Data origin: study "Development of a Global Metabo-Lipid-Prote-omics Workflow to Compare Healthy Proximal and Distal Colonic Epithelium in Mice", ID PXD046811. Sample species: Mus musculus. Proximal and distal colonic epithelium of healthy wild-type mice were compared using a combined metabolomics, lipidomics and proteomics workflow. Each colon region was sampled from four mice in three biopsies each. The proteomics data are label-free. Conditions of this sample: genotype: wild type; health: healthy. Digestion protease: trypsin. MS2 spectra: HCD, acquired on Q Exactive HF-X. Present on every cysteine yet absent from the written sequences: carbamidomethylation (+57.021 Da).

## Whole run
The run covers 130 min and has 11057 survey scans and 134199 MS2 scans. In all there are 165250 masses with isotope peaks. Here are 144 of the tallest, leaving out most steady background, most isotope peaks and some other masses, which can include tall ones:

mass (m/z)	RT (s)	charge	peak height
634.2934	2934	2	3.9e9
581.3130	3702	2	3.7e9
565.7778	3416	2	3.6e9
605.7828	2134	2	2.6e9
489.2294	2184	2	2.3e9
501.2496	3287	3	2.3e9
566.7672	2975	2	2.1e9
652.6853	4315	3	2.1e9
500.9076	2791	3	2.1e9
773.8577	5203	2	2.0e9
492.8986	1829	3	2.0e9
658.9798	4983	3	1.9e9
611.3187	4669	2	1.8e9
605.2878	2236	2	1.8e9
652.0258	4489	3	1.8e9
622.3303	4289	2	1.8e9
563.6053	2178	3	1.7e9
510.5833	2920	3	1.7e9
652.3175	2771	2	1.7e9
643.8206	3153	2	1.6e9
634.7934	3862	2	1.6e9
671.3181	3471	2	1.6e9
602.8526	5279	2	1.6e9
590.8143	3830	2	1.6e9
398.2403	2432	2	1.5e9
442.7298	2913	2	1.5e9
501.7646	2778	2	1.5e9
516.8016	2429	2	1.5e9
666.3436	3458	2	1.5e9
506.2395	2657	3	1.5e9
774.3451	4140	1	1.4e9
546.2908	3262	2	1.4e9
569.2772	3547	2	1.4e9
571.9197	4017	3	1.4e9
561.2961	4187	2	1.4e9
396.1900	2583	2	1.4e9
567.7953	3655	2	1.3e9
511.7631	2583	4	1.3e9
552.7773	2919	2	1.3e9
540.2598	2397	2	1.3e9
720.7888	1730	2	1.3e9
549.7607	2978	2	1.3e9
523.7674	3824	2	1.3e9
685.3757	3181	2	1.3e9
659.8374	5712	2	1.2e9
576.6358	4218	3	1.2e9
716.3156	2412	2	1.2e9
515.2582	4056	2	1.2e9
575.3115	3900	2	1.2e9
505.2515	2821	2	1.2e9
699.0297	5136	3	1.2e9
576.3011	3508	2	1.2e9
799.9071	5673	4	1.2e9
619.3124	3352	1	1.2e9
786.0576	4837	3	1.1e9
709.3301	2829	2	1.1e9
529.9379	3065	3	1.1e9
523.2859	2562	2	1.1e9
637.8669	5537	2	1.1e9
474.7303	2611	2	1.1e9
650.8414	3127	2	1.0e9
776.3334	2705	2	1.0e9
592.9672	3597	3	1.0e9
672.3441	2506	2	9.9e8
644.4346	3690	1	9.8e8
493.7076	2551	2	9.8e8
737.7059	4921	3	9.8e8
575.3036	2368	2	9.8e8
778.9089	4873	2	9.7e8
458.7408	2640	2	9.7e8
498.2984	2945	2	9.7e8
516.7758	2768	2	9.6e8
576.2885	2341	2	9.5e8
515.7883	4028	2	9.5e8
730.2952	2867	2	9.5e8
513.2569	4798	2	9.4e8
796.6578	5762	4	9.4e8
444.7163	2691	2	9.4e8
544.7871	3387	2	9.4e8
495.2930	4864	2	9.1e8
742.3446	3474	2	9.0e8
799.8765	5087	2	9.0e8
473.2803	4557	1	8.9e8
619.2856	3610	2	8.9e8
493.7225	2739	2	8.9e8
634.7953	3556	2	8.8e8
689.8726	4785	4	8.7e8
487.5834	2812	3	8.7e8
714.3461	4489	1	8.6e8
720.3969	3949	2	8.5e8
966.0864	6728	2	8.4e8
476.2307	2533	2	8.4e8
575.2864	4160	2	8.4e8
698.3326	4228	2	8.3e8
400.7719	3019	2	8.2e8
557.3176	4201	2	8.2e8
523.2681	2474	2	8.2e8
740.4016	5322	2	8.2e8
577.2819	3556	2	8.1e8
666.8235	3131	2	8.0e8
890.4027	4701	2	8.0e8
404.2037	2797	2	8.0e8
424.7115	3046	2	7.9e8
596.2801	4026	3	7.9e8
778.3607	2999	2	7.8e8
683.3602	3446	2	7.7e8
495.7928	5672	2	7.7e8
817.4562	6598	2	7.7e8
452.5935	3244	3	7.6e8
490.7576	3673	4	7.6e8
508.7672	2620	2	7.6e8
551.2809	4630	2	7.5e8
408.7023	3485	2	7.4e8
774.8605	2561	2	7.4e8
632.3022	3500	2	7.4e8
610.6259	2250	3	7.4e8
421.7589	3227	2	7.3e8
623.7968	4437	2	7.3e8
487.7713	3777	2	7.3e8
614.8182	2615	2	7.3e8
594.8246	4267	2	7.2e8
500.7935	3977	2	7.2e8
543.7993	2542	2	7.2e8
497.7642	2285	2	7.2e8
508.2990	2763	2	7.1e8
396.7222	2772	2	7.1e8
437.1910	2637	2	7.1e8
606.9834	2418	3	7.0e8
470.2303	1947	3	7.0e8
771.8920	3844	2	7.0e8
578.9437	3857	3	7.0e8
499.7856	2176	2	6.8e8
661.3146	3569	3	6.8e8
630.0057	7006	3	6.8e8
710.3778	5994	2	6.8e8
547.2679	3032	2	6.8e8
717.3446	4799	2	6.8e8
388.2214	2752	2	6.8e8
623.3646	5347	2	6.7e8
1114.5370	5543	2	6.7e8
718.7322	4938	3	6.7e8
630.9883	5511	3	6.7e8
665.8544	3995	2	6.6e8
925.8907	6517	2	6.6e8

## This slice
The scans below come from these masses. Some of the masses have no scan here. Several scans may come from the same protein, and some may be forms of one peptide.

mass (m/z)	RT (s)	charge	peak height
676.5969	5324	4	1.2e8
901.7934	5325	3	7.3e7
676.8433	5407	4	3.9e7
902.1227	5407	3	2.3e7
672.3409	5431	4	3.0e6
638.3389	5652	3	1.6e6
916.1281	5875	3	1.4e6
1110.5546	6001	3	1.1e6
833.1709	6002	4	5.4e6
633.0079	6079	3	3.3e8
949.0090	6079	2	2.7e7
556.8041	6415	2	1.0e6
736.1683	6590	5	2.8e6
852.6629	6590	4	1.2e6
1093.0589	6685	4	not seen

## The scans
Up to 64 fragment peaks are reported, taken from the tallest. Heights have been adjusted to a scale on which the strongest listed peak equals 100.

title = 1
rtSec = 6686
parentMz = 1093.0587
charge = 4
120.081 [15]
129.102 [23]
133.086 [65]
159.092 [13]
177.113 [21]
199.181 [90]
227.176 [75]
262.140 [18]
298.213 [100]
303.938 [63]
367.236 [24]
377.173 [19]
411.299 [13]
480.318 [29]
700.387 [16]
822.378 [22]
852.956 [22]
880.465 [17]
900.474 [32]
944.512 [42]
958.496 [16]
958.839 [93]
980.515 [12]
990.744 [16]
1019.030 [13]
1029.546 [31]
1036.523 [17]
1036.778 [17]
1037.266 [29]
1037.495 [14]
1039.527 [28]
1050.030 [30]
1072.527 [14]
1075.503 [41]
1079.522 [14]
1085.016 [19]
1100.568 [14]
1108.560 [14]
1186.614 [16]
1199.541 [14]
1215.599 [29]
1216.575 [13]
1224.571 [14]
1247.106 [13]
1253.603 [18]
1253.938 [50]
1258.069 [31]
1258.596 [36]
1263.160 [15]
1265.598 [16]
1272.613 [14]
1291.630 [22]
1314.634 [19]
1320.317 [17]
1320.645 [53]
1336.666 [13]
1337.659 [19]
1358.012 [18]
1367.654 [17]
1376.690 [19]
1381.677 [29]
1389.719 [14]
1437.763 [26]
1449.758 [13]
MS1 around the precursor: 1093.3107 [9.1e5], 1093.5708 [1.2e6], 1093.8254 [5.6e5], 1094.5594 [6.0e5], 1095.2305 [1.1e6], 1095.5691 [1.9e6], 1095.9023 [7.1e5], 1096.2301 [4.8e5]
Possible identities:
1) LIALSIDSVEDHLAWSKDINAYN[+0.9840]GETPTEKLPFPIIDDK - 0.80
Explained peaks: 120.081 F immonium | 129.102 y1-H2O | 159.092 W immonium | 199.181 a2 | 227.176 b2 | 262.140 y2 | 298.213 b3 | 377.173 y3 | 411.299 b4 | 480.318 b5-H2O | 700.387 y6 | 900.474 y16^2 | 944.512 y8 | 1036.523 y37^4 | 1036.778 y37^4 13C | 1039.527 y18^2 | 1253.603 y33^3 | 1253.938 y33^3 13C | 1320.317 y35^3 | 1320.645 y35^3 13C | 1358.012 y36^3 | 1381.677 y37^3

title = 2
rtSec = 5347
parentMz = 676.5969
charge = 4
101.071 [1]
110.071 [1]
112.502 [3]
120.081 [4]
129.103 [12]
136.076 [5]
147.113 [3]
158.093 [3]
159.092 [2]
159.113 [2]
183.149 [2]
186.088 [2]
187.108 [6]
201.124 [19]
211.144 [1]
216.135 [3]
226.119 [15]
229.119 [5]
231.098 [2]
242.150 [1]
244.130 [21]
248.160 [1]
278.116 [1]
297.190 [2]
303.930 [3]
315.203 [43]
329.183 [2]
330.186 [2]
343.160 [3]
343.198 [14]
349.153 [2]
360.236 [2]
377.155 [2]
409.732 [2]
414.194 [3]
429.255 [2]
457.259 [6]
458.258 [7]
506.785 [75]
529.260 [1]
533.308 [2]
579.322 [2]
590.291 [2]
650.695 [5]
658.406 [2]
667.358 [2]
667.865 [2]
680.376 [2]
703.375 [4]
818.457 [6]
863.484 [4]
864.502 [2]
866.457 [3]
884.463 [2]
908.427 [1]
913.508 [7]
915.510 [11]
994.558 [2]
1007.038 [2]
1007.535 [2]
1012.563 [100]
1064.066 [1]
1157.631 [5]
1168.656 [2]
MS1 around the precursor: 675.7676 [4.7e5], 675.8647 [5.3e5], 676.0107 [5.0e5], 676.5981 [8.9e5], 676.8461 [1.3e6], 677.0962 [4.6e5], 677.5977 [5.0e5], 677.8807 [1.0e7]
Possible identities:
1) DINAYNGETPTEKLPFPIIDDKGR - 0.99
Explained peaks: 120.081 F immonium | 136.076 Y immonium | 158.093 y1-NH3 | 159.092 y4^3 | 201.124 a2 | 229.119 b2 | 343.160 b3 | 360.236 y3 | 414.194 b4 | 457.259 y8^2 | 579.322 y10^2 | 590.291 y5 | 703.375 y6 | 863.484 y15^2 | 913.508 y8 | 1007.038 y18^2 | 1007.535 y18^2 13C | 1064.066 y19^2 | 1157.631 y10

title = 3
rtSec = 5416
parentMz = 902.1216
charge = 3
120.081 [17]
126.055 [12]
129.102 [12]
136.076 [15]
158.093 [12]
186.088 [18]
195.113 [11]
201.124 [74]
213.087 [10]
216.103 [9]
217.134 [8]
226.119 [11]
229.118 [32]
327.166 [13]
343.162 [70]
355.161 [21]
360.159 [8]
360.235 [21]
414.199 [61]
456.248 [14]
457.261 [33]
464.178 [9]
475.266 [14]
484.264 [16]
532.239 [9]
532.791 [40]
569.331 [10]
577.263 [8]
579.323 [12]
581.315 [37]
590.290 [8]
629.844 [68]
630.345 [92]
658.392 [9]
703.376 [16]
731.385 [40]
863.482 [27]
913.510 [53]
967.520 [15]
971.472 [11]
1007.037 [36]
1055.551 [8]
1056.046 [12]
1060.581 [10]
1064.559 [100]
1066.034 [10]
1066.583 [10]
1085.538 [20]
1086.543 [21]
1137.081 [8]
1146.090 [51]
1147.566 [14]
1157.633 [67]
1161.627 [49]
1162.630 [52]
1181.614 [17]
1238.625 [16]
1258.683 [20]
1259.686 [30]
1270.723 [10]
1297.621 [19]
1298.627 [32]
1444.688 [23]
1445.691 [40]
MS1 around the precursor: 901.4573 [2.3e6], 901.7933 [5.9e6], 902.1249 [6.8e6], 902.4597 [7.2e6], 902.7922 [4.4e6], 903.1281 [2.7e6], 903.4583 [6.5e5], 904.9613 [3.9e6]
Compared with scan 2, the neutral mass is about 0.98 Da heavier. Recurring here: scan 2's y5, y6, y8, y8^2, y10, y10^2, y15^2 and y18^2. Shifted by that mass, divided by the ion's charge: that scan's y19^2 to 1064.559.
Possible identities:
1) DINAYN[+0.9840]GETPTEKLPFPIIDDKGR - 0.99
Explained peaks: 120.081 F immonium | 136.076 Y immonium | 158.093 y1-NH3 | 186.088 int. NA | 201.124 a2 | 229.118 b2 | 343.162 b3 | 360.235 y3 | 414.199 b4 | 456.248 int. PTEK | 457.261 y8^2 | 464.178 int. NAYN[+0.9840] | 475.266 y4 | 569.331 int. PTEKL | 577.263 b5 | 579.323 y10^2 | 590.290 y5 | 703.376 y6 | 863.482 y15^2 | 913.510 y8 | 1007.037 y18^2 | 1055.551 y19-H2O^2 | 1056.046 y19-NH3^2 | 1060.581 y9 | 1064.559 y19^2 | 1137.081 y20-H2O^2 | 1146.090 y20^2 | 1157.633 y10 | 1181.614 y21^2 | 1238.625 y22^2 | 1270.723 y11

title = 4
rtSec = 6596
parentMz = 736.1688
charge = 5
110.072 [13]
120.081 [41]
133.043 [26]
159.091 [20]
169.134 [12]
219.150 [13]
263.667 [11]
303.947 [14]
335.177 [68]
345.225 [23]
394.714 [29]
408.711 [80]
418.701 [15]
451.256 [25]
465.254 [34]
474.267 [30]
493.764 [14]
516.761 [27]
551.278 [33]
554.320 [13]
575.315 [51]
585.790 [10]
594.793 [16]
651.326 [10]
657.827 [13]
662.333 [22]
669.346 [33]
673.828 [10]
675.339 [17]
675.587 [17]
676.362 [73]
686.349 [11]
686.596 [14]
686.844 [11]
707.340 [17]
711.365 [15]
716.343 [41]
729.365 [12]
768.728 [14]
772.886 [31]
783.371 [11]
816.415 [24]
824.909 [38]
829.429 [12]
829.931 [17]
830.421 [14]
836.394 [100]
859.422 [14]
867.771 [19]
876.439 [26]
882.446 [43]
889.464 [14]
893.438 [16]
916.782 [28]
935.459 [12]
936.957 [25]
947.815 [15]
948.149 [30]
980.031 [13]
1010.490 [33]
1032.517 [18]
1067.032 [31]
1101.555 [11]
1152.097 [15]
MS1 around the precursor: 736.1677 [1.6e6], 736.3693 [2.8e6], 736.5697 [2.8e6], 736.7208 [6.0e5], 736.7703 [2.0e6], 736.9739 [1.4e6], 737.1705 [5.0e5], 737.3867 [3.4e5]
Possible identities:
1) IRFHDFLGDSWGILFSHPRDFTPVCTTELGR - 0.99
Explained peaks: 110.072 H immonium | 120.081 F immonium | 133.043 C(cam) immonium | 159.091 W immonium | 335.177 b5^2 | 345.225 y3 | 408.711 b6^2 | 418.701 y7^2 | 465.254 b7^2 | 474.267 y4 | 493.764 b8^2 | 516.761 y9^2 | 551.278 b9^2 | 554.320 b4 | 575.315 y5 | 585.790 b10-H2O^2 | 594.793 b10^2 | 669.346 b5 | 676.362 y6 | 707.340 b12-H2O^2 | 716.343 b12^2 | 772.886 b13^2 | 816.415 b6 | 824.909 y14^2 | 829.429 b14^2 | 829.931 b14^2 13C | 830.421 y21^3 | 836.394 y7 | 859.422 y22^3 | 882.446 b22^3 | 893.438 y15^2 | 916.782 y24^3 | 935.459 y8 | 936.957 y16^2 | 947.815 b24^3 | 948.149 b24^3 13C | 1010.490 y17^2 | 1032.517 y9 | 1067.032 y18^2 | 1101.555 b9

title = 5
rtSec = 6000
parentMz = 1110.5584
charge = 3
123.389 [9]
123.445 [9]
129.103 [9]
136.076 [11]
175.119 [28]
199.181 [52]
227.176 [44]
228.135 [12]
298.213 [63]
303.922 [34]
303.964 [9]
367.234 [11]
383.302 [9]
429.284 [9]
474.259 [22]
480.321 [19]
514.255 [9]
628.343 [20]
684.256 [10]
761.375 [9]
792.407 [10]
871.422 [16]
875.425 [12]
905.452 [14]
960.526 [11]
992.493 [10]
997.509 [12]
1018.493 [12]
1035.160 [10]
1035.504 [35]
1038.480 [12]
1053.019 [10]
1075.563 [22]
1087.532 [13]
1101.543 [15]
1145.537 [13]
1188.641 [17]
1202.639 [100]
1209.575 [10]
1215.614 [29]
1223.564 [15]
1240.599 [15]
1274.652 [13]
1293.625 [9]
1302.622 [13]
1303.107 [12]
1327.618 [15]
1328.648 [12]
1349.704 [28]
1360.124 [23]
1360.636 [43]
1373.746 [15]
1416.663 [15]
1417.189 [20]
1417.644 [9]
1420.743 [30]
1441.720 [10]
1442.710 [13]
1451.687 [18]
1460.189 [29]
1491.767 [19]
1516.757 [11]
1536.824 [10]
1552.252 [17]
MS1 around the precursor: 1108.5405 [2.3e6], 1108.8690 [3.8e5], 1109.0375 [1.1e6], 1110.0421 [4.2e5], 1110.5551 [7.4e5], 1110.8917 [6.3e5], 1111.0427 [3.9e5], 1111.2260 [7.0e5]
Possible identities:
1) LIALSIDSVEDHLAWSKDINAYNGETPTEK - 0.99
Explained peaks: 129.103 y1-H2O | 136.076 Y immonium | 199.181 a2 | 227.176 b2 | 298.213 b3 | 474.259 y4 | 480.321 b5-H2O | 761.375 y7 | 875.425 y8 | 997.509 b18^2 | 1038.480 y9 | 1087.532 y19^2 | 1209.575 y21^2 | 1223.564 y11 | 1293.625 y23-H2O^2 | 1302.622 y23^2 | 1360.124 y24^2 | 1360.636 y24^2 13C | 1416.663 y25^2 | 1451.687 y13 | 1460.189 y26^2 | 1516.757 y27^2 | 1552.252 y28^2

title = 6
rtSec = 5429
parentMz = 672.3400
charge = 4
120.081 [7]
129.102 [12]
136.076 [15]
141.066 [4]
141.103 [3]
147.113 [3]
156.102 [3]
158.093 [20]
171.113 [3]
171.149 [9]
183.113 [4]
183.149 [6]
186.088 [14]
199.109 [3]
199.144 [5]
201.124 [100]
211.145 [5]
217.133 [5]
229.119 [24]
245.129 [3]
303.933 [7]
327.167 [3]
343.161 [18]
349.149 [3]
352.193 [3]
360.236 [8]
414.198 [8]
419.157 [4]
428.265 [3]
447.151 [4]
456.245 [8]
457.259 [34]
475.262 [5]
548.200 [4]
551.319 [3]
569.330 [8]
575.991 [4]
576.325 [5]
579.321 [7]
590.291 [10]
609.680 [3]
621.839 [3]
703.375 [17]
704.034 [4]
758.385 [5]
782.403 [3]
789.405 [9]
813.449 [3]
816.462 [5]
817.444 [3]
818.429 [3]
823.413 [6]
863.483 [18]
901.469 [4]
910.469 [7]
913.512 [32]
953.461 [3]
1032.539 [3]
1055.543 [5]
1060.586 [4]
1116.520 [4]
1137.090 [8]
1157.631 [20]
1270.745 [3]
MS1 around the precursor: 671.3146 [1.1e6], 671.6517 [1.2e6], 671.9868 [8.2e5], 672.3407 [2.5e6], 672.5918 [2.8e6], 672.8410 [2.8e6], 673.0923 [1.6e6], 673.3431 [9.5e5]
Against scan 2, the neutral mass is about 17.03 Da lighter. The peaks in common include scan 2's y3, y5, y6, y8, y8^2, y10, y10^2 and y15^2. Moved by the same mass, divided by the ion's charge: that scan's y19^2 to 1055.543.
Possible identities:
1) DINAYN[-17.0265]GETPTEKLPFPIIDDKGR - 0.70
Explained peaks: 120.081 F immonium | 136.076 Y immonium | 158.093 y1-NH3 | 171.113 int. TP-CO | 183.149 int. LP-CO | 186.088 int. NA | 199.109 int. TP | 201.124 a2 | 211.145 int. LP | 217.133 int. PF-CO | 229.119 b2 | 245.129 int. PF | 343.161 b3 | 349.149 int. NAY | 352.193 y6^2 | 360.236 y3 | 414.198 b4 | 447.151 int. YN[-17.0265]GE | 456.245 int. PTEK | 457.259 y8^2 | 475.262 y4 | 569.330 int. PTEKL | 575.991 y15^3 | 576.325 y15^3 13C | 579.321 y10^2 | 590.291 y5 | 609.680 y16^3 | 703.375 y6 | 704.034 y19^3 | 758.385 y20^3 | 816.462 y7 | 863.483 y15^2 | 913.512 y8 | 1055.543 y19^2 | 1060.586 y9 | 1137.090 y20^2 | 1157.631 y10

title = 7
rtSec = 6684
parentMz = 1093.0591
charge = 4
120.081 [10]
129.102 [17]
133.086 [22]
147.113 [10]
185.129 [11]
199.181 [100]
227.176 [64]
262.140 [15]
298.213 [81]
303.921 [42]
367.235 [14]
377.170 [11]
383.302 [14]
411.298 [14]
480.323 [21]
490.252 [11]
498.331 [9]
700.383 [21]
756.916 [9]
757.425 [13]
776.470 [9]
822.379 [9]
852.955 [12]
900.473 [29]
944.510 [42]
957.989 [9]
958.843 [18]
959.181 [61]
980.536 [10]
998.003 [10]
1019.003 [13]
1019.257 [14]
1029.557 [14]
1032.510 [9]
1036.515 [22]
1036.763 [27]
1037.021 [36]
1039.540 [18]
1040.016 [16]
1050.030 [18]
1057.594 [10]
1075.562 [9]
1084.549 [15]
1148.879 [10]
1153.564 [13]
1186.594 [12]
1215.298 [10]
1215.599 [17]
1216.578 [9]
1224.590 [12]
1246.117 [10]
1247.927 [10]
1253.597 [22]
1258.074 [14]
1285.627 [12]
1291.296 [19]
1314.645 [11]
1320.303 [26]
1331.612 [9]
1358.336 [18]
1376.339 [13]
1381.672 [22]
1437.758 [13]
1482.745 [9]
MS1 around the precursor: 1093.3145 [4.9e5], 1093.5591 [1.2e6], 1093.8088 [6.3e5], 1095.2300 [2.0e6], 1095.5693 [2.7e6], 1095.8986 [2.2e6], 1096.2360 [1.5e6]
Possible identities:
1) LIALSIDSVEDHLAWSKDINAYN[+0.9840]GETPTEKLPFPIIDDK - 0.85
Explained peaks: 120.081 F immonium | 129.102 y1-H2O | 147.113 y1 | 185.129 int. IA | 199.181 a2 | 227.176 b2 | 262.140 y2 | 298.213 b3 | 377.170 y3 | 383.302 a4 | 411.298 b4 | 480.323 b5-H2O | 490.252 y4 | 498.331 b5 | 700.383 y6 | 756.916 y13^2 | 757.425 y13^2 13C | 900.473 y16^2 | 944.510 y8 | 957.989 y17^2 | 1036.515 y37^4 | 1036.763 y37^4 13C | 1037.021 y37^4 13C2 | 1039.540 y18^2 | 1057.594 y9 | 1246.117 y22^2 | 1253.597 y33^3 | 1285.627 b23^2 | 1291.296 y34^3 | 1320.303 y35^3 | 1381.672 y37^3

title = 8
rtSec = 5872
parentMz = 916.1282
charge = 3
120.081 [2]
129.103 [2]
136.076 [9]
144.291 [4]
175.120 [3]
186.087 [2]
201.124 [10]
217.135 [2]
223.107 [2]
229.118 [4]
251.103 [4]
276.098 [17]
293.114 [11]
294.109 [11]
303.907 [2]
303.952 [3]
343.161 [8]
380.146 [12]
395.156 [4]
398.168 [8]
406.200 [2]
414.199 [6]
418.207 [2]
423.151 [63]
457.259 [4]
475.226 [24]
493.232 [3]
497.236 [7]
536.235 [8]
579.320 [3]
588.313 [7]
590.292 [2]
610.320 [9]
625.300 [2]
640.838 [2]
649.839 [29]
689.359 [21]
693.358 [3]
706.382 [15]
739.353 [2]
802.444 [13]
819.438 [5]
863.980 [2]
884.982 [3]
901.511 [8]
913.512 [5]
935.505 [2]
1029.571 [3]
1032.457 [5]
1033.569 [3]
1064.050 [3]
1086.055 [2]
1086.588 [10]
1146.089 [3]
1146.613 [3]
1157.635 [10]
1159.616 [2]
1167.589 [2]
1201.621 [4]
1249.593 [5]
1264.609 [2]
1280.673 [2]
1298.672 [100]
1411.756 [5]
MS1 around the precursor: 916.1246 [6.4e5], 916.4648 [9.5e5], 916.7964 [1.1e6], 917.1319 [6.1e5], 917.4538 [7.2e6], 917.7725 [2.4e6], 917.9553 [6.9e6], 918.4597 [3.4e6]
Possible identities:
1) DINAYNGETPTEK[+43.0058]LPFPIIDDKGR - 0.30
Explained peaks: 120.081 F immonium | 136.076 Y immonium | 175.120 y1 | 201.124 a2 | 229.118 b2 | 343.161 b3 | 414.199 b4 | 457.259 y8^2 | 579.320 y10^2 | 590.292 y5 | 884.982 y15^2 | 913.512 y8 | 935.505 y16^2 | 1157.635 y10

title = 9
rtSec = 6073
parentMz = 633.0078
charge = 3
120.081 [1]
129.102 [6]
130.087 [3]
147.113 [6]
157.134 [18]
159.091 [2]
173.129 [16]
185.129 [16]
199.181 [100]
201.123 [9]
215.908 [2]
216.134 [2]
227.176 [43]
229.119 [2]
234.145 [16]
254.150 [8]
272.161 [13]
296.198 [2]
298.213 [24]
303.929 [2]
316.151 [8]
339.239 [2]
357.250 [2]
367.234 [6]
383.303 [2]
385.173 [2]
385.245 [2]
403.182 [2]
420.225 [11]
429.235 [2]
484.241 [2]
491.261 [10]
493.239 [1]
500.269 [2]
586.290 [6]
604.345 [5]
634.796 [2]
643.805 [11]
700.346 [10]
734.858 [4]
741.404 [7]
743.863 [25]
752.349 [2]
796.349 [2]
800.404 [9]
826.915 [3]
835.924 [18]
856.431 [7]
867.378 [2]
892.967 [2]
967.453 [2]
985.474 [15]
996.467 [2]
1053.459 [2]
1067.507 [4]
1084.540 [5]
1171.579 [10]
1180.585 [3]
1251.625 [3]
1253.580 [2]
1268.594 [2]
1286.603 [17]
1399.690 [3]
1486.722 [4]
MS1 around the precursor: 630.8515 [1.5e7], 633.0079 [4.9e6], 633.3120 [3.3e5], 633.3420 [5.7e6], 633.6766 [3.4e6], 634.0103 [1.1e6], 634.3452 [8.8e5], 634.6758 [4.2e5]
Against scan 5, this peptide measures about 1432.65 Da lighter. The peaks in common include scan 5's b2 and b3. Shifted by that mass, divided by the ion's charge: scan 5's y21^2 to 493.239 (y8^2 here), y23^2 to 586.290 (y10^2 here), y24^2 to 643.805 (y11^2 here), y25^2 to 700.346 (y12^2 here), y26^2 to 743.863 (y13^2 here).
Possible identities:
1) LIALSIDSVEDHLAWSK - 0.99
Explained peaks: 129.102 y1-H2O | 130.087 y1-NH3 | 147.113 y1 | 157.134 int. IA-CO | 159.091 W immonium | 173.129 int. LS-CO | 185.129 int. IA | 199.181 a2 | 201.123 int. LS | 216.134 y2-H2O | 227.176 b2 | 229.119 int. ID | 234.145 y2 | 254.150 int. ALS-H2O | 272.161 int. ALS | 298.213 b3 | 316.151 int. SID | 385.245 int. IALS | 403.182 int. SIDS | 420.225 y3 | 429.235 int. LSID | 484.241 y8-H2O^2 | 491.261 y4 | 493.239 y8^2 | 586.290 y10^2 | 604.345 y5 | 634.796 y11-H2O^2 | 643.805 y11^2 | 700.346 y12^2 | 734.858 y13-H2O^2 | 741.404 y6 | 743.863 y13^2 | 800.404 y14^2 | 826.915 y15-H2O^2 | 835.924 y15^2 | 856.431 y7 | 985.474 y8 | 1067.507 y9-NH3 | 1084.540 y9 | 1171.579 y10 | 1268.594 y11-H2O | 1286.603 y11 | 1399.690 y12 | 1486.722 y13

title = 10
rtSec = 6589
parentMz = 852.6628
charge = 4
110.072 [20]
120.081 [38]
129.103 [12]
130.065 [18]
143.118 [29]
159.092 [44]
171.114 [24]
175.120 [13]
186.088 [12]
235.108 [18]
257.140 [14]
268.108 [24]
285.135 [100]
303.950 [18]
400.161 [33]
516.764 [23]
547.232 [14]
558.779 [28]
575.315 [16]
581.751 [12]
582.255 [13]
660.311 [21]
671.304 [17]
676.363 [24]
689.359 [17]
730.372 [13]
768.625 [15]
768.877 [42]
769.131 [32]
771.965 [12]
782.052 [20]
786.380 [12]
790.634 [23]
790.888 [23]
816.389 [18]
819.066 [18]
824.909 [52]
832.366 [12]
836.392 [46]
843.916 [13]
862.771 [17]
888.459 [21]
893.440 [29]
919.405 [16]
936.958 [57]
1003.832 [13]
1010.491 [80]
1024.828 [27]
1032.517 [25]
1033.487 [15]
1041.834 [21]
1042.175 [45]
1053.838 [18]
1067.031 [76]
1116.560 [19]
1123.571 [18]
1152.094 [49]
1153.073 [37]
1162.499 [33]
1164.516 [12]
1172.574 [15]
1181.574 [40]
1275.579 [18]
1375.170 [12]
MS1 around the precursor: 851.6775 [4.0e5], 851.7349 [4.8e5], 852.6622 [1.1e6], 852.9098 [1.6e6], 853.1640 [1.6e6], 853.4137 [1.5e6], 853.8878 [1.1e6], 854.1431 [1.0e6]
Compared with scan 4, this peptide measures about 269.19 Da lighter. Recurring here: that scan's y7, y9, y9^2, y14^2, y15^2, y16^2, y17^2 and y18^2. Shifted by that mass, divided by the ion's charge: scan 4's b4 to 285.135 (b2 here), b5 to 400.161 (b3 here), b6 to 547.232 (b4 here), b9 to 832.366 (b7 here), b12^2 to 581.751 (b10^2 here).
Possible identities:
1) FHDFLGDSWGILFSHPRDFTPVCTTELGR - 0.99
Explained peaks: 110.072 H immonium | 120.081 F immonium | 143.118 int. LG-CO | 159.092 W immonium | 171.114 int. LG | 175.120 y1 | 235.108 int. FS | 257.140 a2 | 285.135 b2 | 400.161 b3 | 516.764 y9^2 | 547.232 b4 | 558.779 y10-NH3^2 | 575.315 y5 | 581.751 b10^2 | 582.255 b10^2 13C | 660.311 b5 | 676.363 y6 | 816.389 y14-NH3^2 | 824.909 y14^2 | 832.366 b7 | 836.392 y7 | 893.440 y15^2 | 919.405 b8 | 936.958 y16^2 | 1010.491 y17^2 | 1032.517 y9 | 1041.834 y27^3 | 1042.175 y27^3 13C | 1067.031 y18^2 | 1123.571 y19^2 | 1152.094 y20^2 | 1162.499 b10 | 1275.579 b11

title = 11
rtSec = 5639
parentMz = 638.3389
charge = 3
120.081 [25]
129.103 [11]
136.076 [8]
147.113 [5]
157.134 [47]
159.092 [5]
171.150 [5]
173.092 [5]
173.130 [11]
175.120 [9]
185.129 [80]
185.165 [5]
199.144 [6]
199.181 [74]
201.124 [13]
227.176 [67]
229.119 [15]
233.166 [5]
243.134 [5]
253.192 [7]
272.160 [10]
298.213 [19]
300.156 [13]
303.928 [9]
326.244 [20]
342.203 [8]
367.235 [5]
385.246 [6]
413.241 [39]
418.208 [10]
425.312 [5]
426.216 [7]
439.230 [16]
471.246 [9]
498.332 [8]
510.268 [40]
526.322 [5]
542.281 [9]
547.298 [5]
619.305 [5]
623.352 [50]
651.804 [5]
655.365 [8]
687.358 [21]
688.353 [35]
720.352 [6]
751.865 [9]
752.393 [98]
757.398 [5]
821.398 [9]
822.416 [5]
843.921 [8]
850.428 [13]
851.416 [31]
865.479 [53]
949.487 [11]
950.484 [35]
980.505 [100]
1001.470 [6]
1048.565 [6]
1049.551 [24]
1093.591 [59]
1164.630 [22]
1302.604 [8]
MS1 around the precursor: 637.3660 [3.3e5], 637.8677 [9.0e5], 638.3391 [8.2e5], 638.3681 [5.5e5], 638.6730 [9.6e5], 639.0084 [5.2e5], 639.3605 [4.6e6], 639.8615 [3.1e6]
Against scan 9, this peptide measures about 15.99 Da heavier. Shared peaks include scan 9's b2, b3 and y1. Moved by the same mass, divided by the ion's charge: that scan's y6 to 757.398, y8 to 1001.470, y11 to 1302.604, y11^2 to 651.804, y13^2 to 751.865.
Possible identities:
1) LIALSIDSVEDHLAW[+15.9949]SK - 0.70
Explained peaks: 129.103 y1-H2O | 147.113 y1 | 159.092 W immonium | 199.181 a2 | 227.176 b2 | 298.213 b3 | 418.208 y3-H2O | 498.332 b5 | 651.804 y11^2 | 751.865 y13^2 | 757.398 y6 | 843.921 y15^2 | 1001.470 y8 | 1302.604 y11

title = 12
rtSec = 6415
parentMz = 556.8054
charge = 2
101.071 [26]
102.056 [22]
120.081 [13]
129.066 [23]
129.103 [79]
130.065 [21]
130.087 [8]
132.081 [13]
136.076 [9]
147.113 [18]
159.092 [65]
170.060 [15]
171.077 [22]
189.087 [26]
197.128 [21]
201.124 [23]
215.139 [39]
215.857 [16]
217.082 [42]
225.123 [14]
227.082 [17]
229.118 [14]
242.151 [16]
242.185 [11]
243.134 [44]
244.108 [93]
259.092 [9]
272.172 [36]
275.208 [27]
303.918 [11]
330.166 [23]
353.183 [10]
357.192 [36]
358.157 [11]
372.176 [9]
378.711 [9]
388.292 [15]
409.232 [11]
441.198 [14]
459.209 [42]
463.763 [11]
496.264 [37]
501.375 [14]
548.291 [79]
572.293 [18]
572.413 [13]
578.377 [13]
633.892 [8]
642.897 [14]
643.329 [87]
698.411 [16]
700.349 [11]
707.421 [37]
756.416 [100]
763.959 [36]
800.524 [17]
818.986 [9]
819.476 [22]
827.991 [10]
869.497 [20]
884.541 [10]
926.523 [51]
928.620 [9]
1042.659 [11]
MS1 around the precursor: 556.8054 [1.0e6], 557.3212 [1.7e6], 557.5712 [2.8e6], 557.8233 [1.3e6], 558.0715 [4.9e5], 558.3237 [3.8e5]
Possible identities:
1) WGILFSHPR - 0.99
Explained peaks: 120.081 F immonium | 159.092 W immonium | 244.108 b2 | 272.172 y2 | 357.192 b3 | 378.711 y6^2 | 409.232 y3 | 463.763 y8^2 | 496.264 y4 | 548.291 p-NH3^2 | 643.329 y5 | 756.416 y6 | 869.497 y7 | 926.523 y8
Probably co-isolated: TDLEIQIEELNKDLALLKK (4+), giving 147.113 y1 | 217.082 b2 | 275.208 y2 | 330.166 b3 | 388.292 y3 | 459.209 b4 | 501.375 y4 | 572.293 b5 | 572.413 y5 | 700.349 b6 | 800.524 y7 | 928.620 y8 | 1042.659 y9

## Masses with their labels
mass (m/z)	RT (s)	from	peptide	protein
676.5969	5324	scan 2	DINAYNGETPTEKLPFPIIDDKGR	Prdx6
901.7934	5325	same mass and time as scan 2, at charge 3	DINAYNGETPTEKLPFPIIDDKGR	Prdx6
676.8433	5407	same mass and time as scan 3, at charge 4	DINAYN[+0.9840]GETPTEKLPFPIIDDKGR	Prdx6
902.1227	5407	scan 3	DINAYN[+0.9840]GETPTEKLPFPIIDDKGR	Prdx6
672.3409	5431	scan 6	DINAYN[-17.0265]GETPTEKLPFPIIDDKGR (uncertain)	Prdx6, if the peptide is right
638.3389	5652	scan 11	LIALSIDSVEDHLAW[+15.9949]SK (uncertain)	Prdx6, if the peptide is right
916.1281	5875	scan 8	DINAYNGETPTEK[+43.0058]LPFPIIDDKGR (only a guess)	Prdx6, if the peptide is right
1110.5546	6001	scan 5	LIALSIDSVEDHLAWSKDINAYNGETPTEK	Prdx6
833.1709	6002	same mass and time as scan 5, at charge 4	LIALSIDSVEDHLAWSKDINAYNGETPTEK	Prdx6
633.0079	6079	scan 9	LIALSIDSVEDHLAWSK	Prdx6
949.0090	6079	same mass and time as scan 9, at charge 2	LIALSIDSVEDHLAWSK	Prdx6
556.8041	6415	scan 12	WGILFSHPR	Prdx6
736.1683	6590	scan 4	IRFHDFLGDSWGILFSHPRDFTPVCTTELGR	Prdx6
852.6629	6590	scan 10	FHDFLGDSWGILFSHPRDFTPVCTTELGR	Prdx6
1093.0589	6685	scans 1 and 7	LIALSIDSVEDHLAWSKDINAYN[+0.9840]GETPTEKLPFPIIDDK	Prdx6

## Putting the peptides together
- Scans 2, 3, 4, 5, 7, 9, 10 and 12: 7 peptides of Peroxiredoxin-6 (Prdx6, O08709). These scans cover residues 23-53 and 68-108 of its 224 residues. Scans 1, 6, 8 and 11 may belong here too.